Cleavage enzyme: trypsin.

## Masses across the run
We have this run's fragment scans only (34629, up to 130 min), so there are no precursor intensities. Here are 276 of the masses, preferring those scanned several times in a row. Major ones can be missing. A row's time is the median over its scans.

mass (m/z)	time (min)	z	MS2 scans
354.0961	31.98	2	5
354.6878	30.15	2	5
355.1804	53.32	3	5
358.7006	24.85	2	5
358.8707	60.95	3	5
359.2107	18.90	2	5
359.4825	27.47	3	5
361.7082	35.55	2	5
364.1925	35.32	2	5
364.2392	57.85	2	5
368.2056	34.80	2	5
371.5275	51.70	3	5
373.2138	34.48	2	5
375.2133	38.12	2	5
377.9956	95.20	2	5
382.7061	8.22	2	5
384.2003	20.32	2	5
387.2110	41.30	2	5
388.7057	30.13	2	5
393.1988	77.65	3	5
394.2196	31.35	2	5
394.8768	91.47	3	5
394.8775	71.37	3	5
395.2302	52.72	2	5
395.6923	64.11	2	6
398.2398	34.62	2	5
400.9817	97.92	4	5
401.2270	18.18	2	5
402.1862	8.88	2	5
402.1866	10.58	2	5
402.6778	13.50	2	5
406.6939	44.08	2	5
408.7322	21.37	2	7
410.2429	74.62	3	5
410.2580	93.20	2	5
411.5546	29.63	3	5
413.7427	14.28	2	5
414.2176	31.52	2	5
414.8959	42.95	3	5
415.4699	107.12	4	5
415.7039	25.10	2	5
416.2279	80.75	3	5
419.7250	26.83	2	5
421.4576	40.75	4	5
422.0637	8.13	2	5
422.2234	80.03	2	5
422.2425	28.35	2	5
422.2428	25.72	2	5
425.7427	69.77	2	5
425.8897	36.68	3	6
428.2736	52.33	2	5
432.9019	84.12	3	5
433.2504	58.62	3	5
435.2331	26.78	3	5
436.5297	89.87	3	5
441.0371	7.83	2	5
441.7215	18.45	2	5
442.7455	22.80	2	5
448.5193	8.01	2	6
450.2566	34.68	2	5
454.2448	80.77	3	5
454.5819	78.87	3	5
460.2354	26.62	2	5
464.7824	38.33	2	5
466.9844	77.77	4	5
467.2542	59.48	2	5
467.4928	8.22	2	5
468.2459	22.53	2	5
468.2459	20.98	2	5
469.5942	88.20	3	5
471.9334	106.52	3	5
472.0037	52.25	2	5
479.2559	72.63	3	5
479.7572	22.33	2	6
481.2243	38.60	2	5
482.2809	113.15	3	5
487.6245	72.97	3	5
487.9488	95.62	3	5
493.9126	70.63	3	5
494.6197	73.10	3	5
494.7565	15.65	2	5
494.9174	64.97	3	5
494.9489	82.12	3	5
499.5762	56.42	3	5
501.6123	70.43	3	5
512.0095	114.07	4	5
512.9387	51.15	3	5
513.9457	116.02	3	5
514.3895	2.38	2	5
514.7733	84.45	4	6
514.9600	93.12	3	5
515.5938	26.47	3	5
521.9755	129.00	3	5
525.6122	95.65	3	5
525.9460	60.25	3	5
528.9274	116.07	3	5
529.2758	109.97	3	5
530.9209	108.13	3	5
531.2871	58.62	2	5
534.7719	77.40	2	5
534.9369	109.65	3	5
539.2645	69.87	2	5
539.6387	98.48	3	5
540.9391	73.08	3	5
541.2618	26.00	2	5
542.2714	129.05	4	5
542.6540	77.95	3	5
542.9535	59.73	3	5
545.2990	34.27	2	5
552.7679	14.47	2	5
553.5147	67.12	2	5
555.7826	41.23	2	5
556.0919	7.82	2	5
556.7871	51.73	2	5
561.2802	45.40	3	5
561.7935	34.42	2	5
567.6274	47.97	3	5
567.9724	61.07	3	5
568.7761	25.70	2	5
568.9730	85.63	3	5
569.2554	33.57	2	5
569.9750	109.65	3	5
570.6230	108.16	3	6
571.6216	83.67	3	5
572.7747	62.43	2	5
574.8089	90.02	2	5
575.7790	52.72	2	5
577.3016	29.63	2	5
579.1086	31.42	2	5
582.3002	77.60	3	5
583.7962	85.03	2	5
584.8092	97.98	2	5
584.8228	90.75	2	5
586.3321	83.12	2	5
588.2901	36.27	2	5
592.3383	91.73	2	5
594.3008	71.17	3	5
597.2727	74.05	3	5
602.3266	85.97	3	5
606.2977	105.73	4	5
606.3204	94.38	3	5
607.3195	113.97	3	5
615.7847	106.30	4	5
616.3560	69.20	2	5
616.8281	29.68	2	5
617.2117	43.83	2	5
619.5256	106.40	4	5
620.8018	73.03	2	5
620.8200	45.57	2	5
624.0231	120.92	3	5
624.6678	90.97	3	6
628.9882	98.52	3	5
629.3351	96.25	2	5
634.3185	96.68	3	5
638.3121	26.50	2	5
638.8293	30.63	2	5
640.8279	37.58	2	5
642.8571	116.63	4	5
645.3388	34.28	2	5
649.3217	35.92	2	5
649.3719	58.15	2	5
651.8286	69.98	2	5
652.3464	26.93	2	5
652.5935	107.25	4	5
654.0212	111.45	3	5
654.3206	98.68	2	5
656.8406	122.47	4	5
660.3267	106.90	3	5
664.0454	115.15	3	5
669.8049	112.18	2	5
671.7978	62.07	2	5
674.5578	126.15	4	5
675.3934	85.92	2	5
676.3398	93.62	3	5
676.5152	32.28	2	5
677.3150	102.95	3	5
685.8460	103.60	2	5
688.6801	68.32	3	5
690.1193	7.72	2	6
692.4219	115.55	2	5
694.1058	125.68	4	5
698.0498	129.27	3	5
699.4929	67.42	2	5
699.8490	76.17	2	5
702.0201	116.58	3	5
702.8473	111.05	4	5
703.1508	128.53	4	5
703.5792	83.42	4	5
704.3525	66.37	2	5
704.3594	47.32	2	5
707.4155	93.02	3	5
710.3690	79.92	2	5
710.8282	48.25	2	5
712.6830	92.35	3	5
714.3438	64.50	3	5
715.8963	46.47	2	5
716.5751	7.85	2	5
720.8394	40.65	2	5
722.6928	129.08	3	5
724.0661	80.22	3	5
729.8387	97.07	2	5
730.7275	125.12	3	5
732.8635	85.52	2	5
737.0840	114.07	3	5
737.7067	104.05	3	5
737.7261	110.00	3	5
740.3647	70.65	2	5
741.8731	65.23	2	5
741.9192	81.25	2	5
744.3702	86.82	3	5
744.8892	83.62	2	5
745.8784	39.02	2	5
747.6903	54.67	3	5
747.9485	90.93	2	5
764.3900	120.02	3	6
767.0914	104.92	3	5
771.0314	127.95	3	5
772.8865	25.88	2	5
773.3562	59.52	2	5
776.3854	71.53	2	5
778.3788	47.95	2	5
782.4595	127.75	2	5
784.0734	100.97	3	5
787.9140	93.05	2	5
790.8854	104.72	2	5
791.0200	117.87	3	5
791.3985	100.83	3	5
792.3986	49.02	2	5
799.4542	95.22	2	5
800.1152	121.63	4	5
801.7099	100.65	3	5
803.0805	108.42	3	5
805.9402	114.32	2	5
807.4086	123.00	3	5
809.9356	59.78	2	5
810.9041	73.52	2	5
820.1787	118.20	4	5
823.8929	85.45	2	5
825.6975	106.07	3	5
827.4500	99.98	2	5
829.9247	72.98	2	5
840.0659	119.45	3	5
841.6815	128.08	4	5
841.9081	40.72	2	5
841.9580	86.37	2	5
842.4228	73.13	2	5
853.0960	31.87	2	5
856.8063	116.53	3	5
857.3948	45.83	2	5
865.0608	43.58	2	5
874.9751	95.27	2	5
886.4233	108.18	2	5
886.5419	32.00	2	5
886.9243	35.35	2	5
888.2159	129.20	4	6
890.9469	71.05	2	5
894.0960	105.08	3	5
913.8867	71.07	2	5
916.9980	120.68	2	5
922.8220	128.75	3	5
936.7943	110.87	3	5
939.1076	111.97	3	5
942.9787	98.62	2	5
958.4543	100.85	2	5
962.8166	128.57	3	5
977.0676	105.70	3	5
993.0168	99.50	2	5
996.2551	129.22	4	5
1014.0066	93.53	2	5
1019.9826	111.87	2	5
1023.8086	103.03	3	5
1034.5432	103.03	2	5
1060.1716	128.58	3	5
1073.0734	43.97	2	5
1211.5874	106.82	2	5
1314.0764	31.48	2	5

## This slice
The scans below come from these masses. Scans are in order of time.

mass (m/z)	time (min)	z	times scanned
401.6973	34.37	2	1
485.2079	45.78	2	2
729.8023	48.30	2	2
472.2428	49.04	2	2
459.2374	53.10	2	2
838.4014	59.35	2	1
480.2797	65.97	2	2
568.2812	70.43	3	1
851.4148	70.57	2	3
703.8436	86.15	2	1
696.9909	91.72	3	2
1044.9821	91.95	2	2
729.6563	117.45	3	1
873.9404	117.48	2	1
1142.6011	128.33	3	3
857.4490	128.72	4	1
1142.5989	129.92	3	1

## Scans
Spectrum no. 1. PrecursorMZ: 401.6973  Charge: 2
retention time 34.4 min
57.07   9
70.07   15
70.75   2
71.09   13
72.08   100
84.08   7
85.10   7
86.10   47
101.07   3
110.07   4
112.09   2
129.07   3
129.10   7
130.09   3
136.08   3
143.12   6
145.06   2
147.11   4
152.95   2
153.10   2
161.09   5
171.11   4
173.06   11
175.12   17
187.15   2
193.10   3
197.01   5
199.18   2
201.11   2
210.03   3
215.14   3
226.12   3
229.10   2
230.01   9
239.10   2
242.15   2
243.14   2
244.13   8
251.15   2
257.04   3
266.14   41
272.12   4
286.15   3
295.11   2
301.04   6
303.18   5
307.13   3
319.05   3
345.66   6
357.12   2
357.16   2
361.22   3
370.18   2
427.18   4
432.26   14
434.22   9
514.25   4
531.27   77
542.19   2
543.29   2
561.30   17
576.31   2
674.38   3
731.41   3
Identified fragments: 175.12 (y1), 303.18 (y2), 434.22 (y3), 531.27 (y4), 266.14 (y4²⁺), 173.06 (b2), 272.12 (b3), 286.15 (y2-NH3), 514.25 (y4-NH3), 145.06 (a2), 244.13 (a3), 201.11 (internal-PM-CO), 229.10 (internal-PM), 357.16 (internal-PMQ), 70.07 (immonium P), 72.08 (immonium V), 101.07 (immonium Q), 112.09 (immonium R-NH3)
Candidate: DGVPMQR
Estimated confidence: very strong, 98%
Probably mixed in: AGLEASVR, charge 2, m/z 401.72; its peaks: 129.07 (b2), 242.15 (b3), 361.22 (y3), 432.26 (y4), 561.30 (y5), 674.38 (y6), 731.41 (y7)

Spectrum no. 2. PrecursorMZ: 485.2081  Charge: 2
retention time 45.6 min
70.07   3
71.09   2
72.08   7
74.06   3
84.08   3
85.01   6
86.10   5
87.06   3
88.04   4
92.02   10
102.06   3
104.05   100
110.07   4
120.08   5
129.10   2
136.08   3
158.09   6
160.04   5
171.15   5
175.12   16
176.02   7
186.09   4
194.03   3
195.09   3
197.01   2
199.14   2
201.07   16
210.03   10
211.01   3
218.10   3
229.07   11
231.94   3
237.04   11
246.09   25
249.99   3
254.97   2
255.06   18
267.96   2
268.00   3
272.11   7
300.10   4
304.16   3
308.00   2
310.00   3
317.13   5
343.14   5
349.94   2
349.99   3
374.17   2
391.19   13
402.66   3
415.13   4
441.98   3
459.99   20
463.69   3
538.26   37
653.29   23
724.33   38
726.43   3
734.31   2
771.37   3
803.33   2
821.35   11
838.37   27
Identified fragments: 175.12 (y1), 304.16 (y2), 391.19 (y3), 538.26 (y4), 653.29 (y5), 724.33 (y6), 838.37 (y7), 246.09 (b2), 317.13 (b3), 158.09 (y1-NH3), 374.17 (y3-NH3), 821.35 (y7-NH3), 229.07 (b2-NH3), 300.10 (b3-NH3), 415.13 (b4-NH3), 218.10 (a2), 186.09 (internal-NA), 87.06 (immonium N), 88.04 (immonium D), 102.06 (immonium E), 104.05 (immonium M), 120.08 (immonium F)
Candidate: MNADFSER
Estimated confidence: very strong, 99%

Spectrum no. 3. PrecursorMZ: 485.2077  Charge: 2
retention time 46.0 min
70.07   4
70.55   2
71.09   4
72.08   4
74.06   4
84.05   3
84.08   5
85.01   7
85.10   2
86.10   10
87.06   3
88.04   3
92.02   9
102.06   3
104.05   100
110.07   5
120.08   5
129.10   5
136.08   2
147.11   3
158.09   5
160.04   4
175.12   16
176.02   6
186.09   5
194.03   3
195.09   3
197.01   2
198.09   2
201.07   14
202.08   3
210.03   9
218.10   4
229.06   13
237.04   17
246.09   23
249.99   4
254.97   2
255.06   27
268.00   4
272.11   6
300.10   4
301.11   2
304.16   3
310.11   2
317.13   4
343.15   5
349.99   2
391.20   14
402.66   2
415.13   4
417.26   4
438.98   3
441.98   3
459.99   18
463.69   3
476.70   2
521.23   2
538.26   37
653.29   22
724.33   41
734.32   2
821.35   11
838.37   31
Same precursor as scan 2 and at about the same time. Recurring here: scan 2's b3, y1, y2, y3, y4, y5, y6 and y7.
Identified fragments: 175.12 (y1), 304.16 (y2), 391.20 (y3), 538.26 (y4), 653.29 (y5), 724.33 (y6), 838.37 (y7), 246.09 (b2), 317.13 (b3), 158.09 (y1-NH3), 521.23 (y4-NH3), 821.35 (y7-NH3), 229.06 (b2-NH3), 300.10 (b3-NH3), 415.13 (b4-NH3), 218.10 (a2), 476.70 (parent-NH3²⁺), 186.09 (internal-NA), 301.11 (internal-NAD), 84.05 (immonium E-H2O), 87.06 (immonium N), 88.04 (immonium D), 102.06 (immonium E), 104.05 (immonium M), 120.08 (immonium F)
Candidate: MNADFSER
Estimated confidence: very strong, 99%

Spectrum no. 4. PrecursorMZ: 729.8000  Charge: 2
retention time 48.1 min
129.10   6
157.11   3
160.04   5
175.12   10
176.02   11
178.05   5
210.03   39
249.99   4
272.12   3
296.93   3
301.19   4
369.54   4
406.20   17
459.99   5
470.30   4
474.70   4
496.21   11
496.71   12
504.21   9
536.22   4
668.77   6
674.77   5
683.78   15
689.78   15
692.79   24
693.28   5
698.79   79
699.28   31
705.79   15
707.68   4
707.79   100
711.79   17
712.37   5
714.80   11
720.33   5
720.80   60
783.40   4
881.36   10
Identified fragments: none made
Candidate: no reliable match

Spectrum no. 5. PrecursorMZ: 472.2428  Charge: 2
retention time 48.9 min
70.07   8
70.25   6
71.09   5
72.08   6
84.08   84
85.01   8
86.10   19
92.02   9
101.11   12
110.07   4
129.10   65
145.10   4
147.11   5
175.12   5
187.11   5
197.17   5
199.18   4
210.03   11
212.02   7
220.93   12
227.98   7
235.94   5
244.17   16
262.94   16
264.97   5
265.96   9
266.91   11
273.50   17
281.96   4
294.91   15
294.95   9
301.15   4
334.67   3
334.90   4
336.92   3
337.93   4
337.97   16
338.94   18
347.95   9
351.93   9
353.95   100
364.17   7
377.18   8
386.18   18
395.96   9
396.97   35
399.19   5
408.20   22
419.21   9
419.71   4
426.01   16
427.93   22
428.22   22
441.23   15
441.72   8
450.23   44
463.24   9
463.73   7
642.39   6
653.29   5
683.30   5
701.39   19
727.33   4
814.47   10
Identified fragments: none made
Candidate: not identified

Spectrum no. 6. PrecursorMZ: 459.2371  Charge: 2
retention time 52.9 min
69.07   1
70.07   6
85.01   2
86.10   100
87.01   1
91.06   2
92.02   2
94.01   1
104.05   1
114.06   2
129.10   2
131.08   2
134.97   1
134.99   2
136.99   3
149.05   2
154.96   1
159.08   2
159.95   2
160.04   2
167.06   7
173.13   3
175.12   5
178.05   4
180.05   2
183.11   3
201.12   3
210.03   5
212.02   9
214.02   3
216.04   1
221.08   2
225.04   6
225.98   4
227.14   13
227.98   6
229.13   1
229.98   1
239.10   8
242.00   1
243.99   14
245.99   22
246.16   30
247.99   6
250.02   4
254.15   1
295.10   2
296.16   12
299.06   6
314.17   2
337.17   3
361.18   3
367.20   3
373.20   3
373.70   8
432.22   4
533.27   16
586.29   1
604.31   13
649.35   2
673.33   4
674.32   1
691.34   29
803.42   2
Identified fragments: 175.12 (y1), 246.16 (y2), 361.18 (y3), 432.22 (y4), 533.27 (y5), 604.31 (y6), 691.34 (y7), 114.06 (b1), 227.14 (b2), 314.17 (b3), 229.13 (y2-NH3), 586.29 (y6-H2O), 673.33 (y7-H2O), 337.17 (y7-H2O²⁺), 296.16 (b3-H2O), 367.20 (b4-H2O), 131.08 (internal-SA-CO), 159.08 (internal-SA), 173.13 (internal-IS-CO), 183.11 (internal-IS-H2O), 201.12 (internal-IS), 86.10 (immonium L/I)
Candidate: (ac)-AISATADAR
Estimated confidence: very strong, 99%

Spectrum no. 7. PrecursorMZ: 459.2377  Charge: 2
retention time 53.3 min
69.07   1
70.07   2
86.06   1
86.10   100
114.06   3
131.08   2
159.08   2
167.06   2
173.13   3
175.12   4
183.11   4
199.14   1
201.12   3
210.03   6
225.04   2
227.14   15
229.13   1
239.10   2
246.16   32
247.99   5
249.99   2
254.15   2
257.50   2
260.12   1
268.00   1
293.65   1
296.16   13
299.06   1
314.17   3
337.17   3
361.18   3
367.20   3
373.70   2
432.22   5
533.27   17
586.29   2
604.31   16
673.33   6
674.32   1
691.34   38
Same precursor as scan 6 and at about the same time. Recurring here: that scan's b3, y1, y2, y3, y4, y5, y6 and y7.
Identified fragments: 175.12 (y1), 246.16 (y2), 361.18 (y3), 432.22 (y4), 533.27 (y5), 604.31 (y6), 691.34 (y7), 114.06 (b1), 227.14 (b2), 314.17 (b3), 229.13 (y2-NH3), 586.29 (y6-H2O), 293.65 (y6-H2O²⁺), 673.33 (y7-H2O), 337.17 (y7-H2O²⁺), 296.16 (b3-H2O), 367.20 (b4-H2O), 86.06 (a1), 199.14 (a2), 131.08 (internal-SA-CO), 159.08 (internal-SA), 173.13 (internal-IS-CO), 183.11 (internal-IS-H2O), 201.12 (internal-IS), 260.12 (internal-SAT), 86.10 (immonium L/I)
Candidate: (ac)-AISATADAR
Estimated confidence: very strong, 99%

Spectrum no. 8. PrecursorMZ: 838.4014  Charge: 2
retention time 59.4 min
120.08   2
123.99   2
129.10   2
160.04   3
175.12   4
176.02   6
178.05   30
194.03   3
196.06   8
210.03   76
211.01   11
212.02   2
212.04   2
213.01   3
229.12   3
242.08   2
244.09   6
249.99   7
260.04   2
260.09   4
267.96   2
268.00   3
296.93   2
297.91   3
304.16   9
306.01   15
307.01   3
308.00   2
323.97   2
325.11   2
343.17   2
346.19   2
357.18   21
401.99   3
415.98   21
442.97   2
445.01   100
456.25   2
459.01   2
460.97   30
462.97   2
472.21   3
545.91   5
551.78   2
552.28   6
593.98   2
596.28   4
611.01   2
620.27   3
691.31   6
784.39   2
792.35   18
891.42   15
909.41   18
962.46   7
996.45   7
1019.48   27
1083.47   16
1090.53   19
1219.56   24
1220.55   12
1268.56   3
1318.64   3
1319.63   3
Identified fragments: 175.12 (y1), 304.16 (y2), 620.27 (y5), 691.31 (y6), 792.35 (y7), 891.42 (y8), 962.46 (y9), 1019.48 (y10), 1090.53 (y11), 1219.56 (y12), 1318.64 (y13), 229.12 (b2), 357.18 (b3), 456.25 (b4), 784.39 (b8), 343.17 (internal-DQV), 472.21 (internal-DQVE), 1319.63 (y13 iso1)
Candidate: IDQVEAGAVTASNDER selected as M+1
Estimated confidence: very strong, 99%

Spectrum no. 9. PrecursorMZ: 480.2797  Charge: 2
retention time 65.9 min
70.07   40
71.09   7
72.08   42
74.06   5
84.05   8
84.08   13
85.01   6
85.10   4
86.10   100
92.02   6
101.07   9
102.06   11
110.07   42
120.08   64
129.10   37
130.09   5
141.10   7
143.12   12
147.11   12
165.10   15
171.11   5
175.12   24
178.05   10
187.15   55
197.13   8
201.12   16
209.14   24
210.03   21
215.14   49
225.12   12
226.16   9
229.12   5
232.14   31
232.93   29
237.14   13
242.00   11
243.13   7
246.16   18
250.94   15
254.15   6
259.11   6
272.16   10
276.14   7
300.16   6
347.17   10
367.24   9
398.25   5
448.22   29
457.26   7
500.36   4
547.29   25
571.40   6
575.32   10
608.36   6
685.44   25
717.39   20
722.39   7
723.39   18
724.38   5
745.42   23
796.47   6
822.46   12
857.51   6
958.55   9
Identified fragments: 175.12 (y1), 246.16 (y2), 575.32 (y5), 745.42 (y7), 215.14 (b2), 272.16 (b3), 197.13 (b2-H2O), 254.15 (b3-H2O), 367.24 (b4-H2O), 74.06 (a1), 187.15 (a2), 86.10 (immonium L/I)
Candidate: TLGIITDAR
Estimated confidence: very strong, 98%

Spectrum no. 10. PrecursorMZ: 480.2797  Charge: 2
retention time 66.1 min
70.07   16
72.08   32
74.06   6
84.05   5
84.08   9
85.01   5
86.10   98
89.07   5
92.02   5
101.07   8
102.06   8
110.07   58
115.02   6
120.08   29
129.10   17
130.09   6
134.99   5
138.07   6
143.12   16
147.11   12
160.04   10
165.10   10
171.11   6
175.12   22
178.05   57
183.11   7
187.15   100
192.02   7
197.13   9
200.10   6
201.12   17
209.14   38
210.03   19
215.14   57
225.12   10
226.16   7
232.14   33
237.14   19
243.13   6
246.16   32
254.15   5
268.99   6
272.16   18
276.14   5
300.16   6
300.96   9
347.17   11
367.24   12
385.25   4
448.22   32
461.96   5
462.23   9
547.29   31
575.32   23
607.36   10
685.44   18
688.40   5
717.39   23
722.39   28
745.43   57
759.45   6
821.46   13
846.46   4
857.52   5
Same precursor as scan 9 and at about the same time. Recurring here: that scan's b2, b3, y1, y2, y5 and y7.
Identified fragments: 175.12 (y1), 246.16 (y2), 462.23 (y4), 575.32 (y5), 688.40 (y6), 745.43 (y7), 215.14 (b2), 272.16 (b3), 385.25 (b4), 197.13 (b2-H2O), 254.15 (b3-H2O), 367.24 (b4-H2O), 74.06 (a1), 187.15 (a2), 86.10 (immonium L/I)
Candidate: TLGIITDAR
Estimated confidence: very strong, 99%

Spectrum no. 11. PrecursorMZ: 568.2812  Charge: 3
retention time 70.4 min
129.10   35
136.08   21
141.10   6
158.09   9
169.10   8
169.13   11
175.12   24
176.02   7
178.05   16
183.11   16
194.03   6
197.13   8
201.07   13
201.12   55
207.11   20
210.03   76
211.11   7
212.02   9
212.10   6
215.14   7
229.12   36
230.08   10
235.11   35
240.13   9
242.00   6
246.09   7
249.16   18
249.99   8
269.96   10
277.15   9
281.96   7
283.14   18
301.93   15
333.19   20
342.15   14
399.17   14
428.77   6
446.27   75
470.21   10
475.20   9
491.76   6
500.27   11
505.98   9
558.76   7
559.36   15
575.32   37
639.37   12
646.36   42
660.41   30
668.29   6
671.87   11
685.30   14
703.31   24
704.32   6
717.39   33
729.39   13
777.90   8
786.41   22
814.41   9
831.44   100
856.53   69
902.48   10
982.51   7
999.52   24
Identified fragments: 175.12 (y1), 446.27 (y4), 575.32 (y5), 646.36 (y6), 717.39 (y7), 831.44 (y8), 902.48 (y9), 999.52 (y10), 500.27 (y10²⁺), 229.12 (b2), 703.31 (b7), 158.09 (y1-NH3), 814.41 (y8-NH3), 982.51 (y10-NH3), 491.76 (y10-NH3²⁺), 211.11 (b2-H2O), 342.15 (b3-H2O), 399.17 (b4-H2O), 470.21 (b5-H2O), 685.30 (b7-H2O), 201.12 (a2), 141.10 (internal-PA-CO), 169.10 (internal-PA), 197.13 (internal-TI-H2O), 212.10 (internal-NP), 215.14 (internal-TI), 283.14 (internal-NPA)
Candidate: EVMGATNPANAAEGTIR selected as M+1
Estimated confidence: very strong, 99%

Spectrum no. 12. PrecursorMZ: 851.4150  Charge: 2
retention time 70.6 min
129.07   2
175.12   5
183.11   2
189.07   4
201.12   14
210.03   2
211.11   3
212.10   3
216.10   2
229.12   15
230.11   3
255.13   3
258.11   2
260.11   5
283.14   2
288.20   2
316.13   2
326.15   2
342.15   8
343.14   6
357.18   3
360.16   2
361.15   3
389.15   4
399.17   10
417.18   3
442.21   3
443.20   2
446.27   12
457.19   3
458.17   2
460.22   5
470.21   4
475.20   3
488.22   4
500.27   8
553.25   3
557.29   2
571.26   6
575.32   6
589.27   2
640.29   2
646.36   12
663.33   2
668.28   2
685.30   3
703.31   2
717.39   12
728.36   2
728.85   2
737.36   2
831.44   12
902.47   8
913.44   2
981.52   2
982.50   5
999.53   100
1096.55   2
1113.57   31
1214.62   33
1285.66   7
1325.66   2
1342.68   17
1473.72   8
Identified fragments: 175.12 (y1), 288.20 (y2), 446.27 (y4), 575.32 (y5), 646.36 (y6), 717.39 (y7), 831.44 (y8), 902.47 (y9), 999.53 (y10), 500.27 (y10²⁺), 1113.57 (y11), 557.29 (y11²⁺), 1214.62 (y12), 1285.66 (y13), 1342.68 (y14), 1473.72 (y15), 737.36 (y15²⁺), 229.12 (b2), 360.16 (b3), 417.18 (b4), 488.22 (b5), 589.27 (b6), 703.31 (b7), 981.52 (y10-H2O), 982.50 (y10-NH3), 1096.55 (y11-NH3), 1325.66 (y14-NH3), 663.33 (y14-NH3²⁺), 728.36 (y15-H2O²⁺), 728.85 (y15-NH3²⁺), 211.11 (b2-H2O), 342.15 (b3-H2O), 399.17 (b4-H2O), 470.21 (b5-H2O), 571.26 (b6-H2O), 685.30 (b7-H2O), 201.12 (a2), 460.22 (a5), 129.07 (internal-GA), 189.07 (internal-MG), 212.10 (internal-NP), 216.10 (internal-TN), 230.11 (internal-GAT), 258.11 (internal-AEG), 260.11 (internal-MGA), 283.14 (internal-NPA), 361.15 (internal-MGAT)
Candidate: EVMGATNPANAAEGTIR
Estimated confidence: very strong, 99%

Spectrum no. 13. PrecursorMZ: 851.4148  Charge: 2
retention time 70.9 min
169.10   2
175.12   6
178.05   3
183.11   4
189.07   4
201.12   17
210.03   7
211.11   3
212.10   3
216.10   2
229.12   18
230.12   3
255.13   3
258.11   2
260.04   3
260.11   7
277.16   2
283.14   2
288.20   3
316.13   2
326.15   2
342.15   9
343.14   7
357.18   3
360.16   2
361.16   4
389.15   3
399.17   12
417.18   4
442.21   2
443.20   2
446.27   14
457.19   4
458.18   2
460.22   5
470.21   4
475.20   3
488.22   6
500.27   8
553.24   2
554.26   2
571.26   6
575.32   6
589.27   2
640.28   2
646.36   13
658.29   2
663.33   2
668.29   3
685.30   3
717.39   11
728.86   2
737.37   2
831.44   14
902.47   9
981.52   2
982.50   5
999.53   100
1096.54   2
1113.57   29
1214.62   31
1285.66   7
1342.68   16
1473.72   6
Same precursor as scan 12 and at about the same time. The peaks in common include that scan's y10, y10²⁺, y11, y12, y13, y14, y15 and y15²⁺.
Identified fragments: 175.12 (y1), 288.20 (y2), 446.27 (y4), 575.32 (y5), 646.36 (y6), 717.39 (y7), 831.44 (y8), 902.47 (y9), 999.53 (y10), 500.27 (y10²⁺), 1113.57 (y11), 1214.62 (y12), 1285.66 (y13), 1342.68 (y14), 1473.72 (y15), 737.37 (y15²⁺), 229.12 (b2), 360.16 (b3), 417.18 (b4), 488.22 (b5), 589.27 (b6), 981.52 (y10-H2O), 982.50 (y10-NH3), 1096.54 (y11-NH3), 663.33 (y14-NH3²⁺), 211.11 (b2-H2O), 342.15 (b3-H2O), 399.17 (b4-H2O), 470.21 (b5-H2O), 571.26 (b6-H2O), 685.30 (b7-H2O), 201.12 (a2), 460.22 (a5), 169.10 (internal-PA), 189.07 (internal-MG), 212.10 (internal-NP), 216.10 (internal-TN), 230.12 (internal-GAT), 258.11 (internal-AEG), 260.11 (internal-MGA), 283.14 (internal-NPA), 361.16 (internal-MGAT)
Candidate: EVMGATNPANAAEGTIR
Estimated confidence: very strong, 99%

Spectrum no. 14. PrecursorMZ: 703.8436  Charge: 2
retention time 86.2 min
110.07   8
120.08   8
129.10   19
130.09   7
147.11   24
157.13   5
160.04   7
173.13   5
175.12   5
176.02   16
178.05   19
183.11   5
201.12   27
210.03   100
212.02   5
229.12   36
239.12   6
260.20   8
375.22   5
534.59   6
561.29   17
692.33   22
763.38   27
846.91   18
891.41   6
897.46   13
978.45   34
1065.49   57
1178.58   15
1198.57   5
Identified fragments: 147.11 (y1), 260.20 (y2), 375.22 (y3), 561.29 (y5), 692.33 (y6), 763.38 (y7), 891.41 (y8), 978.45 (y9), 1065.49 (y10), 1178.58 (y11), 229.12 (b2), 129.10 (y1-H2O), 130.09 (y1-NH3), 201.12 (a2)
Candidate: LDISSQAMADDIK
Estimated confidence: very strong, 99%

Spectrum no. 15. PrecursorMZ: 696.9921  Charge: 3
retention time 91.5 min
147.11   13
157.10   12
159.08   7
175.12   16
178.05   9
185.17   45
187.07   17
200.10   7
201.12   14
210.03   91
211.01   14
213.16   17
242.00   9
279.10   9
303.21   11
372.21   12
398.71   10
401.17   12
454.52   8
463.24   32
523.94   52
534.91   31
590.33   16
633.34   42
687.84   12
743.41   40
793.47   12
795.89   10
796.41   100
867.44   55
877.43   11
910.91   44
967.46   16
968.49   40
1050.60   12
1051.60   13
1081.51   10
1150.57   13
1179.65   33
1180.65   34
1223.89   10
Identified fragments: 147.11 (y1), 303.21 (y3), 463.24 (y4), 633.34 (y6), 796.41 (y7), 398.71 (y7²⁺), 867.44 (y8), 968.49 (y9), 187.07 (b2), 401.17 (b4), 1150.57 (y11-NH3), 159.08 (a2)
Candidate: ADVDYGTAEAQTAYGIC(cam)GVK
Estimated confidence: strong, 90%

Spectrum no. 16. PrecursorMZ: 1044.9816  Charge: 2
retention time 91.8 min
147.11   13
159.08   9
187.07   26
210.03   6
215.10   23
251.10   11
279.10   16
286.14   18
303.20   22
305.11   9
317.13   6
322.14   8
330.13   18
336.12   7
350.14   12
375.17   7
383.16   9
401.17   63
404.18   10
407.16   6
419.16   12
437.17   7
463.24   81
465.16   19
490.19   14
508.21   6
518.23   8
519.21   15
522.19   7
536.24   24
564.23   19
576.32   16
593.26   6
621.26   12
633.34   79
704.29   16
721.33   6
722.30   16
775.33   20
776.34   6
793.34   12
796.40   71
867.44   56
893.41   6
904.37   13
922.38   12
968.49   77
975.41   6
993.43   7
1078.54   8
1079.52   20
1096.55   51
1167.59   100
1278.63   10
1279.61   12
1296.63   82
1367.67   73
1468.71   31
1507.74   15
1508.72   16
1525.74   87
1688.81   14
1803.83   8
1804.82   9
Same neutral mass as scan 15, in a different charge state and at about the same time. The peaks in common include scan 15's b4, y1, y3, y4, y6, y7, y8 and y9.
Identified fragments: 147.11 (y1), 303.20 (y3), 463.24 (y4), 576.32 (y5), 633.34 (y6), 796.40 (y7), 867.44 (y8), 968.49 (y9), 1096.55 (y10), 1167.59 (y11), 1296.63 (y12), 1367.67 (y13), 1468.71 (y14), 1525.74 (y15), 1688.81 (y16), 1803.83 (y17), 187.07 (b2), 286.14 (b3), 401.17 (b4), 564.23 (b5), 621.26 (b6), 722.30 (b7), 793.34 (b8), 922.38 (b9), 993.43 (b10), 1078.54 (y10-H2O), 1079.52 (y10-NH3), 1278.63 (y12-H2O), 1279.61 (y12-NH3), 1507.74 (y15-H2O), 1508.72 (y15-NH3), 893.41 (y17-H2O²⁺), 383.16 (b4-H2O), 704.29 (b7-H2O), 775.33 (b8-H2O), 904.37 (b9-H2O), 975.41 (b10-H2O), 159.08 (a2), 536.24 (a5), 593.26 (a6), 215.10 (internal-DV), 251.10 (internal-DY-CO), 279.10 (internal-DY), 317.13 (internal-C(cam)GV), 322.14 (internal-YGT), 330.13 (internal-DVD), 336.12 (internal-DYG), 437.17 (internal-DYGT), 1804.82 (y17 iso1)
Candidate: ADVDYGTAEAQTAYGIC(cam)GVK
Estimated confidence: very strong, 99%

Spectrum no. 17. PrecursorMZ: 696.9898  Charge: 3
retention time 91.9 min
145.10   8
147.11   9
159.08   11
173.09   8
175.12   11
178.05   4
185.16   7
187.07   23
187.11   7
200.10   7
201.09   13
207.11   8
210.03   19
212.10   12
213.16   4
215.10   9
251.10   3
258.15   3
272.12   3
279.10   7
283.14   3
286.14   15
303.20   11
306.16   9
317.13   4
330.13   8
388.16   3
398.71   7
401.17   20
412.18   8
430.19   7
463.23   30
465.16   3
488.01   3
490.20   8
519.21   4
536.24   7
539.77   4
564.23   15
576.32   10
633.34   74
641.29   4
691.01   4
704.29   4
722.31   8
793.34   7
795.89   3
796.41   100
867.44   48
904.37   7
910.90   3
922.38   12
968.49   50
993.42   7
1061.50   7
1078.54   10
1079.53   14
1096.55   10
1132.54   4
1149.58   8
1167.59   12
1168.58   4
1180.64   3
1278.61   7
The same neutral mass as scan 16, in a different charge state and at about the same time. Recurring here: that scan's y4, y5, y6, y7, y8, y9, y10 and y11.
Identified fragments: 147.11 (y1), 303.20 (y3), 463.23 (y4), 576.32 (y5), 633.34 (y6), 796.41 (y7), 398.71 (y7²⁺), 867.44 (y8), 968.49 (y9), 1096.55 (y10), 1167.59 (y11), 187.07 (b2), 286.14 (b3), 401.17 (b4), 564.23 (b5), 722.31 (b7), 793.34 (b8), 922.38 (b9), 993.42 (b10), 1078.54 (y10-H2O), 1079.53 (y10-NH3), 539.77 (y10-H2O²⁺), 1149.58 (y11-H2O), 1278.61 (y12-H2O), 704.29 (b7-H2O), 904.37 (b9-H2O), 159.08 (a2), 258.15 (a3), 536.24 (a5), 145.10 (internal-TA-CO), 173.09 (internal-TA), 187.11 (internal-DV-CO), 200.10 (internal-AQ), 201.09 (internal-AE), 215.10 (internal-DV), 272.12 (internal-AEA), 279.10 (internal-DY), 317.13 (internal-C(cam)GV), 330.13 (internal-DVD), 388.16 (internal-GIC(cam)G), 430.19 (internal-EAQT)
Candidate: ADVDYGTAEAQTAYGIC(cam)GVK
Estimated confidence: very strong, 99%

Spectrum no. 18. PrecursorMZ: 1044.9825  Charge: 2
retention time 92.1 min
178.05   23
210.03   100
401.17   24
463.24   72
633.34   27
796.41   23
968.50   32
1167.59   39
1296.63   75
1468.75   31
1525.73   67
The same precursor as scan 16 and at about the same time. Recurring here: scan 16's b4, y4, y6, y7, y9, y11, y12 and y15.
Identified fragments: 463.24 (y4), 633.34 (y6), 796.41 (y7), 968.50 (y9), 1167.59 (y11), 1296.63 (y12), 1525.73 (y15), 401.17 (b4)
Candidate: ADVDYGTAEAQTAYGIC(cam)GVK
Estimated confidence: strong, 90%

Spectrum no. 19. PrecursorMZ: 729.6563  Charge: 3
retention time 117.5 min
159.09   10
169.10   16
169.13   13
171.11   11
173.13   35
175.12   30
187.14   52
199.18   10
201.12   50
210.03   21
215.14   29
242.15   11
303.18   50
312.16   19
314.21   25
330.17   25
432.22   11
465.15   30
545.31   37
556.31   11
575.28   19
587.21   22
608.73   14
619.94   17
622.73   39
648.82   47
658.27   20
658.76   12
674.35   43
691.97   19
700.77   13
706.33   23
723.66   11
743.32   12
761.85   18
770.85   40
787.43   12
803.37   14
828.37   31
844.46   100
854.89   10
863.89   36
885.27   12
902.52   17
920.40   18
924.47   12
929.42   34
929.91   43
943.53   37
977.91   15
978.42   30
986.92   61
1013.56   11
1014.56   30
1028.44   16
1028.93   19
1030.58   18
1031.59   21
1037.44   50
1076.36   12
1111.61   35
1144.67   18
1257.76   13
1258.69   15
Identified fragments: none made
Candidate: unassigned

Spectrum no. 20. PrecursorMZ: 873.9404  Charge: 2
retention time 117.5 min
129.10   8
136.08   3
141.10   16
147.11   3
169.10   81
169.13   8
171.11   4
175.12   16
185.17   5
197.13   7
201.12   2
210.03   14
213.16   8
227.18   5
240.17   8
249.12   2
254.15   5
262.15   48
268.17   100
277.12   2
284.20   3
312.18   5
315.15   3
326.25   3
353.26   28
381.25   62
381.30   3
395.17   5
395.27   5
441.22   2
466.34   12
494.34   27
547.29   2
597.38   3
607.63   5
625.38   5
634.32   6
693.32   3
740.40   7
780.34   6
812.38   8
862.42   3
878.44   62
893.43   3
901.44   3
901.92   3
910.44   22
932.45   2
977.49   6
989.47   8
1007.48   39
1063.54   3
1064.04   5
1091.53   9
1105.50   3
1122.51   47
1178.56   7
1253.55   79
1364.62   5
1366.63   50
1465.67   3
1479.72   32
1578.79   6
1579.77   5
Identified fragments: 175.12 (y1), 262.15 (y2), 547.29 (y5), 634.32 (y6), 878.44 (y8), 1007.48 (y9), 1122.51 (y10), 1253.55 (y11), 1366.63 (y12), 1479.72 (y13), 1578.79 (y14), 169.10 (b2), 268.17 (b3), 381.25 (b4), 494.34 (b5), 625.38 (b6), 740.40 (b7), 989.47 (y9-H2O), 141.10 (a2), 240.17 (a3), 353.26 (a4), 466.34 (a5), 597.38 (a6), 171.11 (internal-AV), 185.17 (internal-VL-CO), 213.16 (internal-VL), 227.18 (internal-LL), 284.20 (internal-AVL), 326.25 (internal-VLL)
Candidate: PAVLLMDEPFSGLDSR
Estimated confidence: very strong, 99%

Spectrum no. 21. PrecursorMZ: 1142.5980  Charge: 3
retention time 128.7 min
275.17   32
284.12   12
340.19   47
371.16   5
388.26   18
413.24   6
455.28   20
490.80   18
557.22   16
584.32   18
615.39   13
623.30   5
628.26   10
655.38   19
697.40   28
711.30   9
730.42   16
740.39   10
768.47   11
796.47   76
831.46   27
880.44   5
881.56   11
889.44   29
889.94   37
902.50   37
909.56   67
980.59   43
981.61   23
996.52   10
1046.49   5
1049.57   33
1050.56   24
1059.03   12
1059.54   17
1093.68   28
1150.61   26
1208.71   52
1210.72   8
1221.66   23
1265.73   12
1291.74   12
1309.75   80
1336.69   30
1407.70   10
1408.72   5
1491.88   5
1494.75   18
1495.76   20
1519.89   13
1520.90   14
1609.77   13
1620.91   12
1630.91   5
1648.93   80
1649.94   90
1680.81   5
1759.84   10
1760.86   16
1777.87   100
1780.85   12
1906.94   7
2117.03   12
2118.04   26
Identified fragments: 275.17 (y3), 388.26 (y4), 615.39 (y6), 730.42 (y7), 831.46 (y8), 902.50 (y9), 1049.57 (y10), 1150.61 (y11), 1221.66 (y12), 1336.69 (y13), 1407.70 (y14), 1494.75 (y15), 1609.77 (y16), 1680.81 (y17), 1777.87 (y18), 889.44 (y18²⁺), 1906.94 (y19), 2117.03 (y21), 1059.03 (y21²⁺), 584.32 (b6), 697.40 (b7), 796.47 (b8), 909.56 (b9), 455.28 (b9²⁺), 980.59 (b10), 490.80 (b10²⁺), 1093.68 (b11), 1208.71 (b12), 1309.75 (b13), 655.38 (b13²⁺), 1519.89 (b15), 1648.93 (b16), 1759.84 (y18-H2O), 1760.86 (y18-NH3), 880.44 (y18-H2O²⁺), 1291.74 (b13-H2O), 1630.91 (b16-H2O), 881.56 (a9), 284.12 (internal-PAD), 340.19 (internal-PLE), 371.16 (internal-PADS), 413.24 (internal-IALD), 557.22 (internal-PADSAD), 623.30 (internal-PLEPAD), 889.94 (y18²⁺ iso1), 1495.76 (y15 iso1), 1520.90 (b15 iso1), 1649.94 (b16 iso1), 2118.04 (y21 iso1)
Candidate: ARDAGILVIALDTPLEPADSADATFATDNLLAGK
Estimated confidence: very strong, 99%

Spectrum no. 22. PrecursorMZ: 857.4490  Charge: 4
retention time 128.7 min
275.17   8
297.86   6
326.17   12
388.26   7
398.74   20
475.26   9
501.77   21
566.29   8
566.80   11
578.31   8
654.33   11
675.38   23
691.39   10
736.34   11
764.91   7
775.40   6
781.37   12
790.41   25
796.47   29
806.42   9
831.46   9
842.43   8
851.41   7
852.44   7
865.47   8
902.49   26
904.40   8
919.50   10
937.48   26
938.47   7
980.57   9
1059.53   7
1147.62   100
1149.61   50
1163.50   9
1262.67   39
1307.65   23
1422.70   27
Identified fragments: 275.17 (y3), 388.26 (y4), 831.46 (y8), 902.49 (y9), 796.47 (b8), 398.74 (b8²⁺)
Candidate: ARDAGILVIALDTPLEPADSADATFATDNLLAGK selected as M+1
Estimated confidence: weak, 60%

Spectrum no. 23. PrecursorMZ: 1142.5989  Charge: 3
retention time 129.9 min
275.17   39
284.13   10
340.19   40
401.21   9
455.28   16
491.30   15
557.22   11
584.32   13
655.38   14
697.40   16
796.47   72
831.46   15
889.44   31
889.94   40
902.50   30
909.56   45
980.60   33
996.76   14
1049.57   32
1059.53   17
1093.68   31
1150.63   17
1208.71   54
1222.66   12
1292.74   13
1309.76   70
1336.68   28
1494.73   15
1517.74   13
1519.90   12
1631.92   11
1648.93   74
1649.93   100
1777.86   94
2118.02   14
The same precursor as scan 21. Shared peaks include that scan's y8, y9, y10, y11, y13, y15, y18 and y18²⁺.
Identified fragments: 275.17 (y3), 831.46 (y8), 902.50 (y9), 1049.57 (y10), 1150.63 (y11), 1336.68 (y13), 1494.73 (y15), 1777.86 (y18), 889.44 (y18²⁺), 584.32 (b6), 697.40 (b7), 796.47 (b8), 909.56 (b9), 455.28 (b9²⁺), 980.60 (b10), 1093.68 (b11), 1208.71 (b12), 1309.76 (b13), 655.38 (b13²⁺), 1519.90 (b15), 1648.93 (b16), 1292.74 (b13-NH3), 1631.92 (b16-NH3), 284.13 (internal-PAD), 340.19 (internal-PLE), 401.21 (internal-ALDT), 557.22 (internal-PADSAD), 889.94 (y18²⁺ iso1), 1649.93 (b16 iso1)
Candidate: ARDAGILVIALDTPLEPADSADATFATDNLLAGK
Estimated confidence: very strong, 99%

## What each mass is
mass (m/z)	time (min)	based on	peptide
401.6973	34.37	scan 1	DGVPMQR
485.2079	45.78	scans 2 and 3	MNADFSER
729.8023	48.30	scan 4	unassigned
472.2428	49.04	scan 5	unassigned
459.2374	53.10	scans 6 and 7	(ac)-AISATADAR
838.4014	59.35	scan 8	IDQVEAGAVTASNDER selected as M+1
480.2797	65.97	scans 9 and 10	TLGIITDAR
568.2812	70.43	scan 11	EVMGATNPANAAEGTIR selected as M+1
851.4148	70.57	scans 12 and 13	EVMGATNPANAAEGTIR
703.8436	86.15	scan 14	LDISSQAMADDIK
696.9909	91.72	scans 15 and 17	ADVDYGTAEAQTAYGIC(cam)GVK
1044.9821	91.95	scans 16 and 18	ADVDYGTAEAQTAYGIC(cam)GVK
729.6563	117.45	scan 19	unassigned
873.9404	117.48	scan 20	PAVLLMDEPFSGLDSR
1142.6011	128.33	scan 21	ARDAGILVIALDTPLEPADSADATFATDNLLAGK
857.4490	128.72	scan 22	ARDAGILVIALDTPLEPADSADATFATDNLLAGK selected as M+1 (uncertain)
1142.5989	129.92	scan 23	ARDAGILVIALDTPLEPADSADATFATDNLLAGK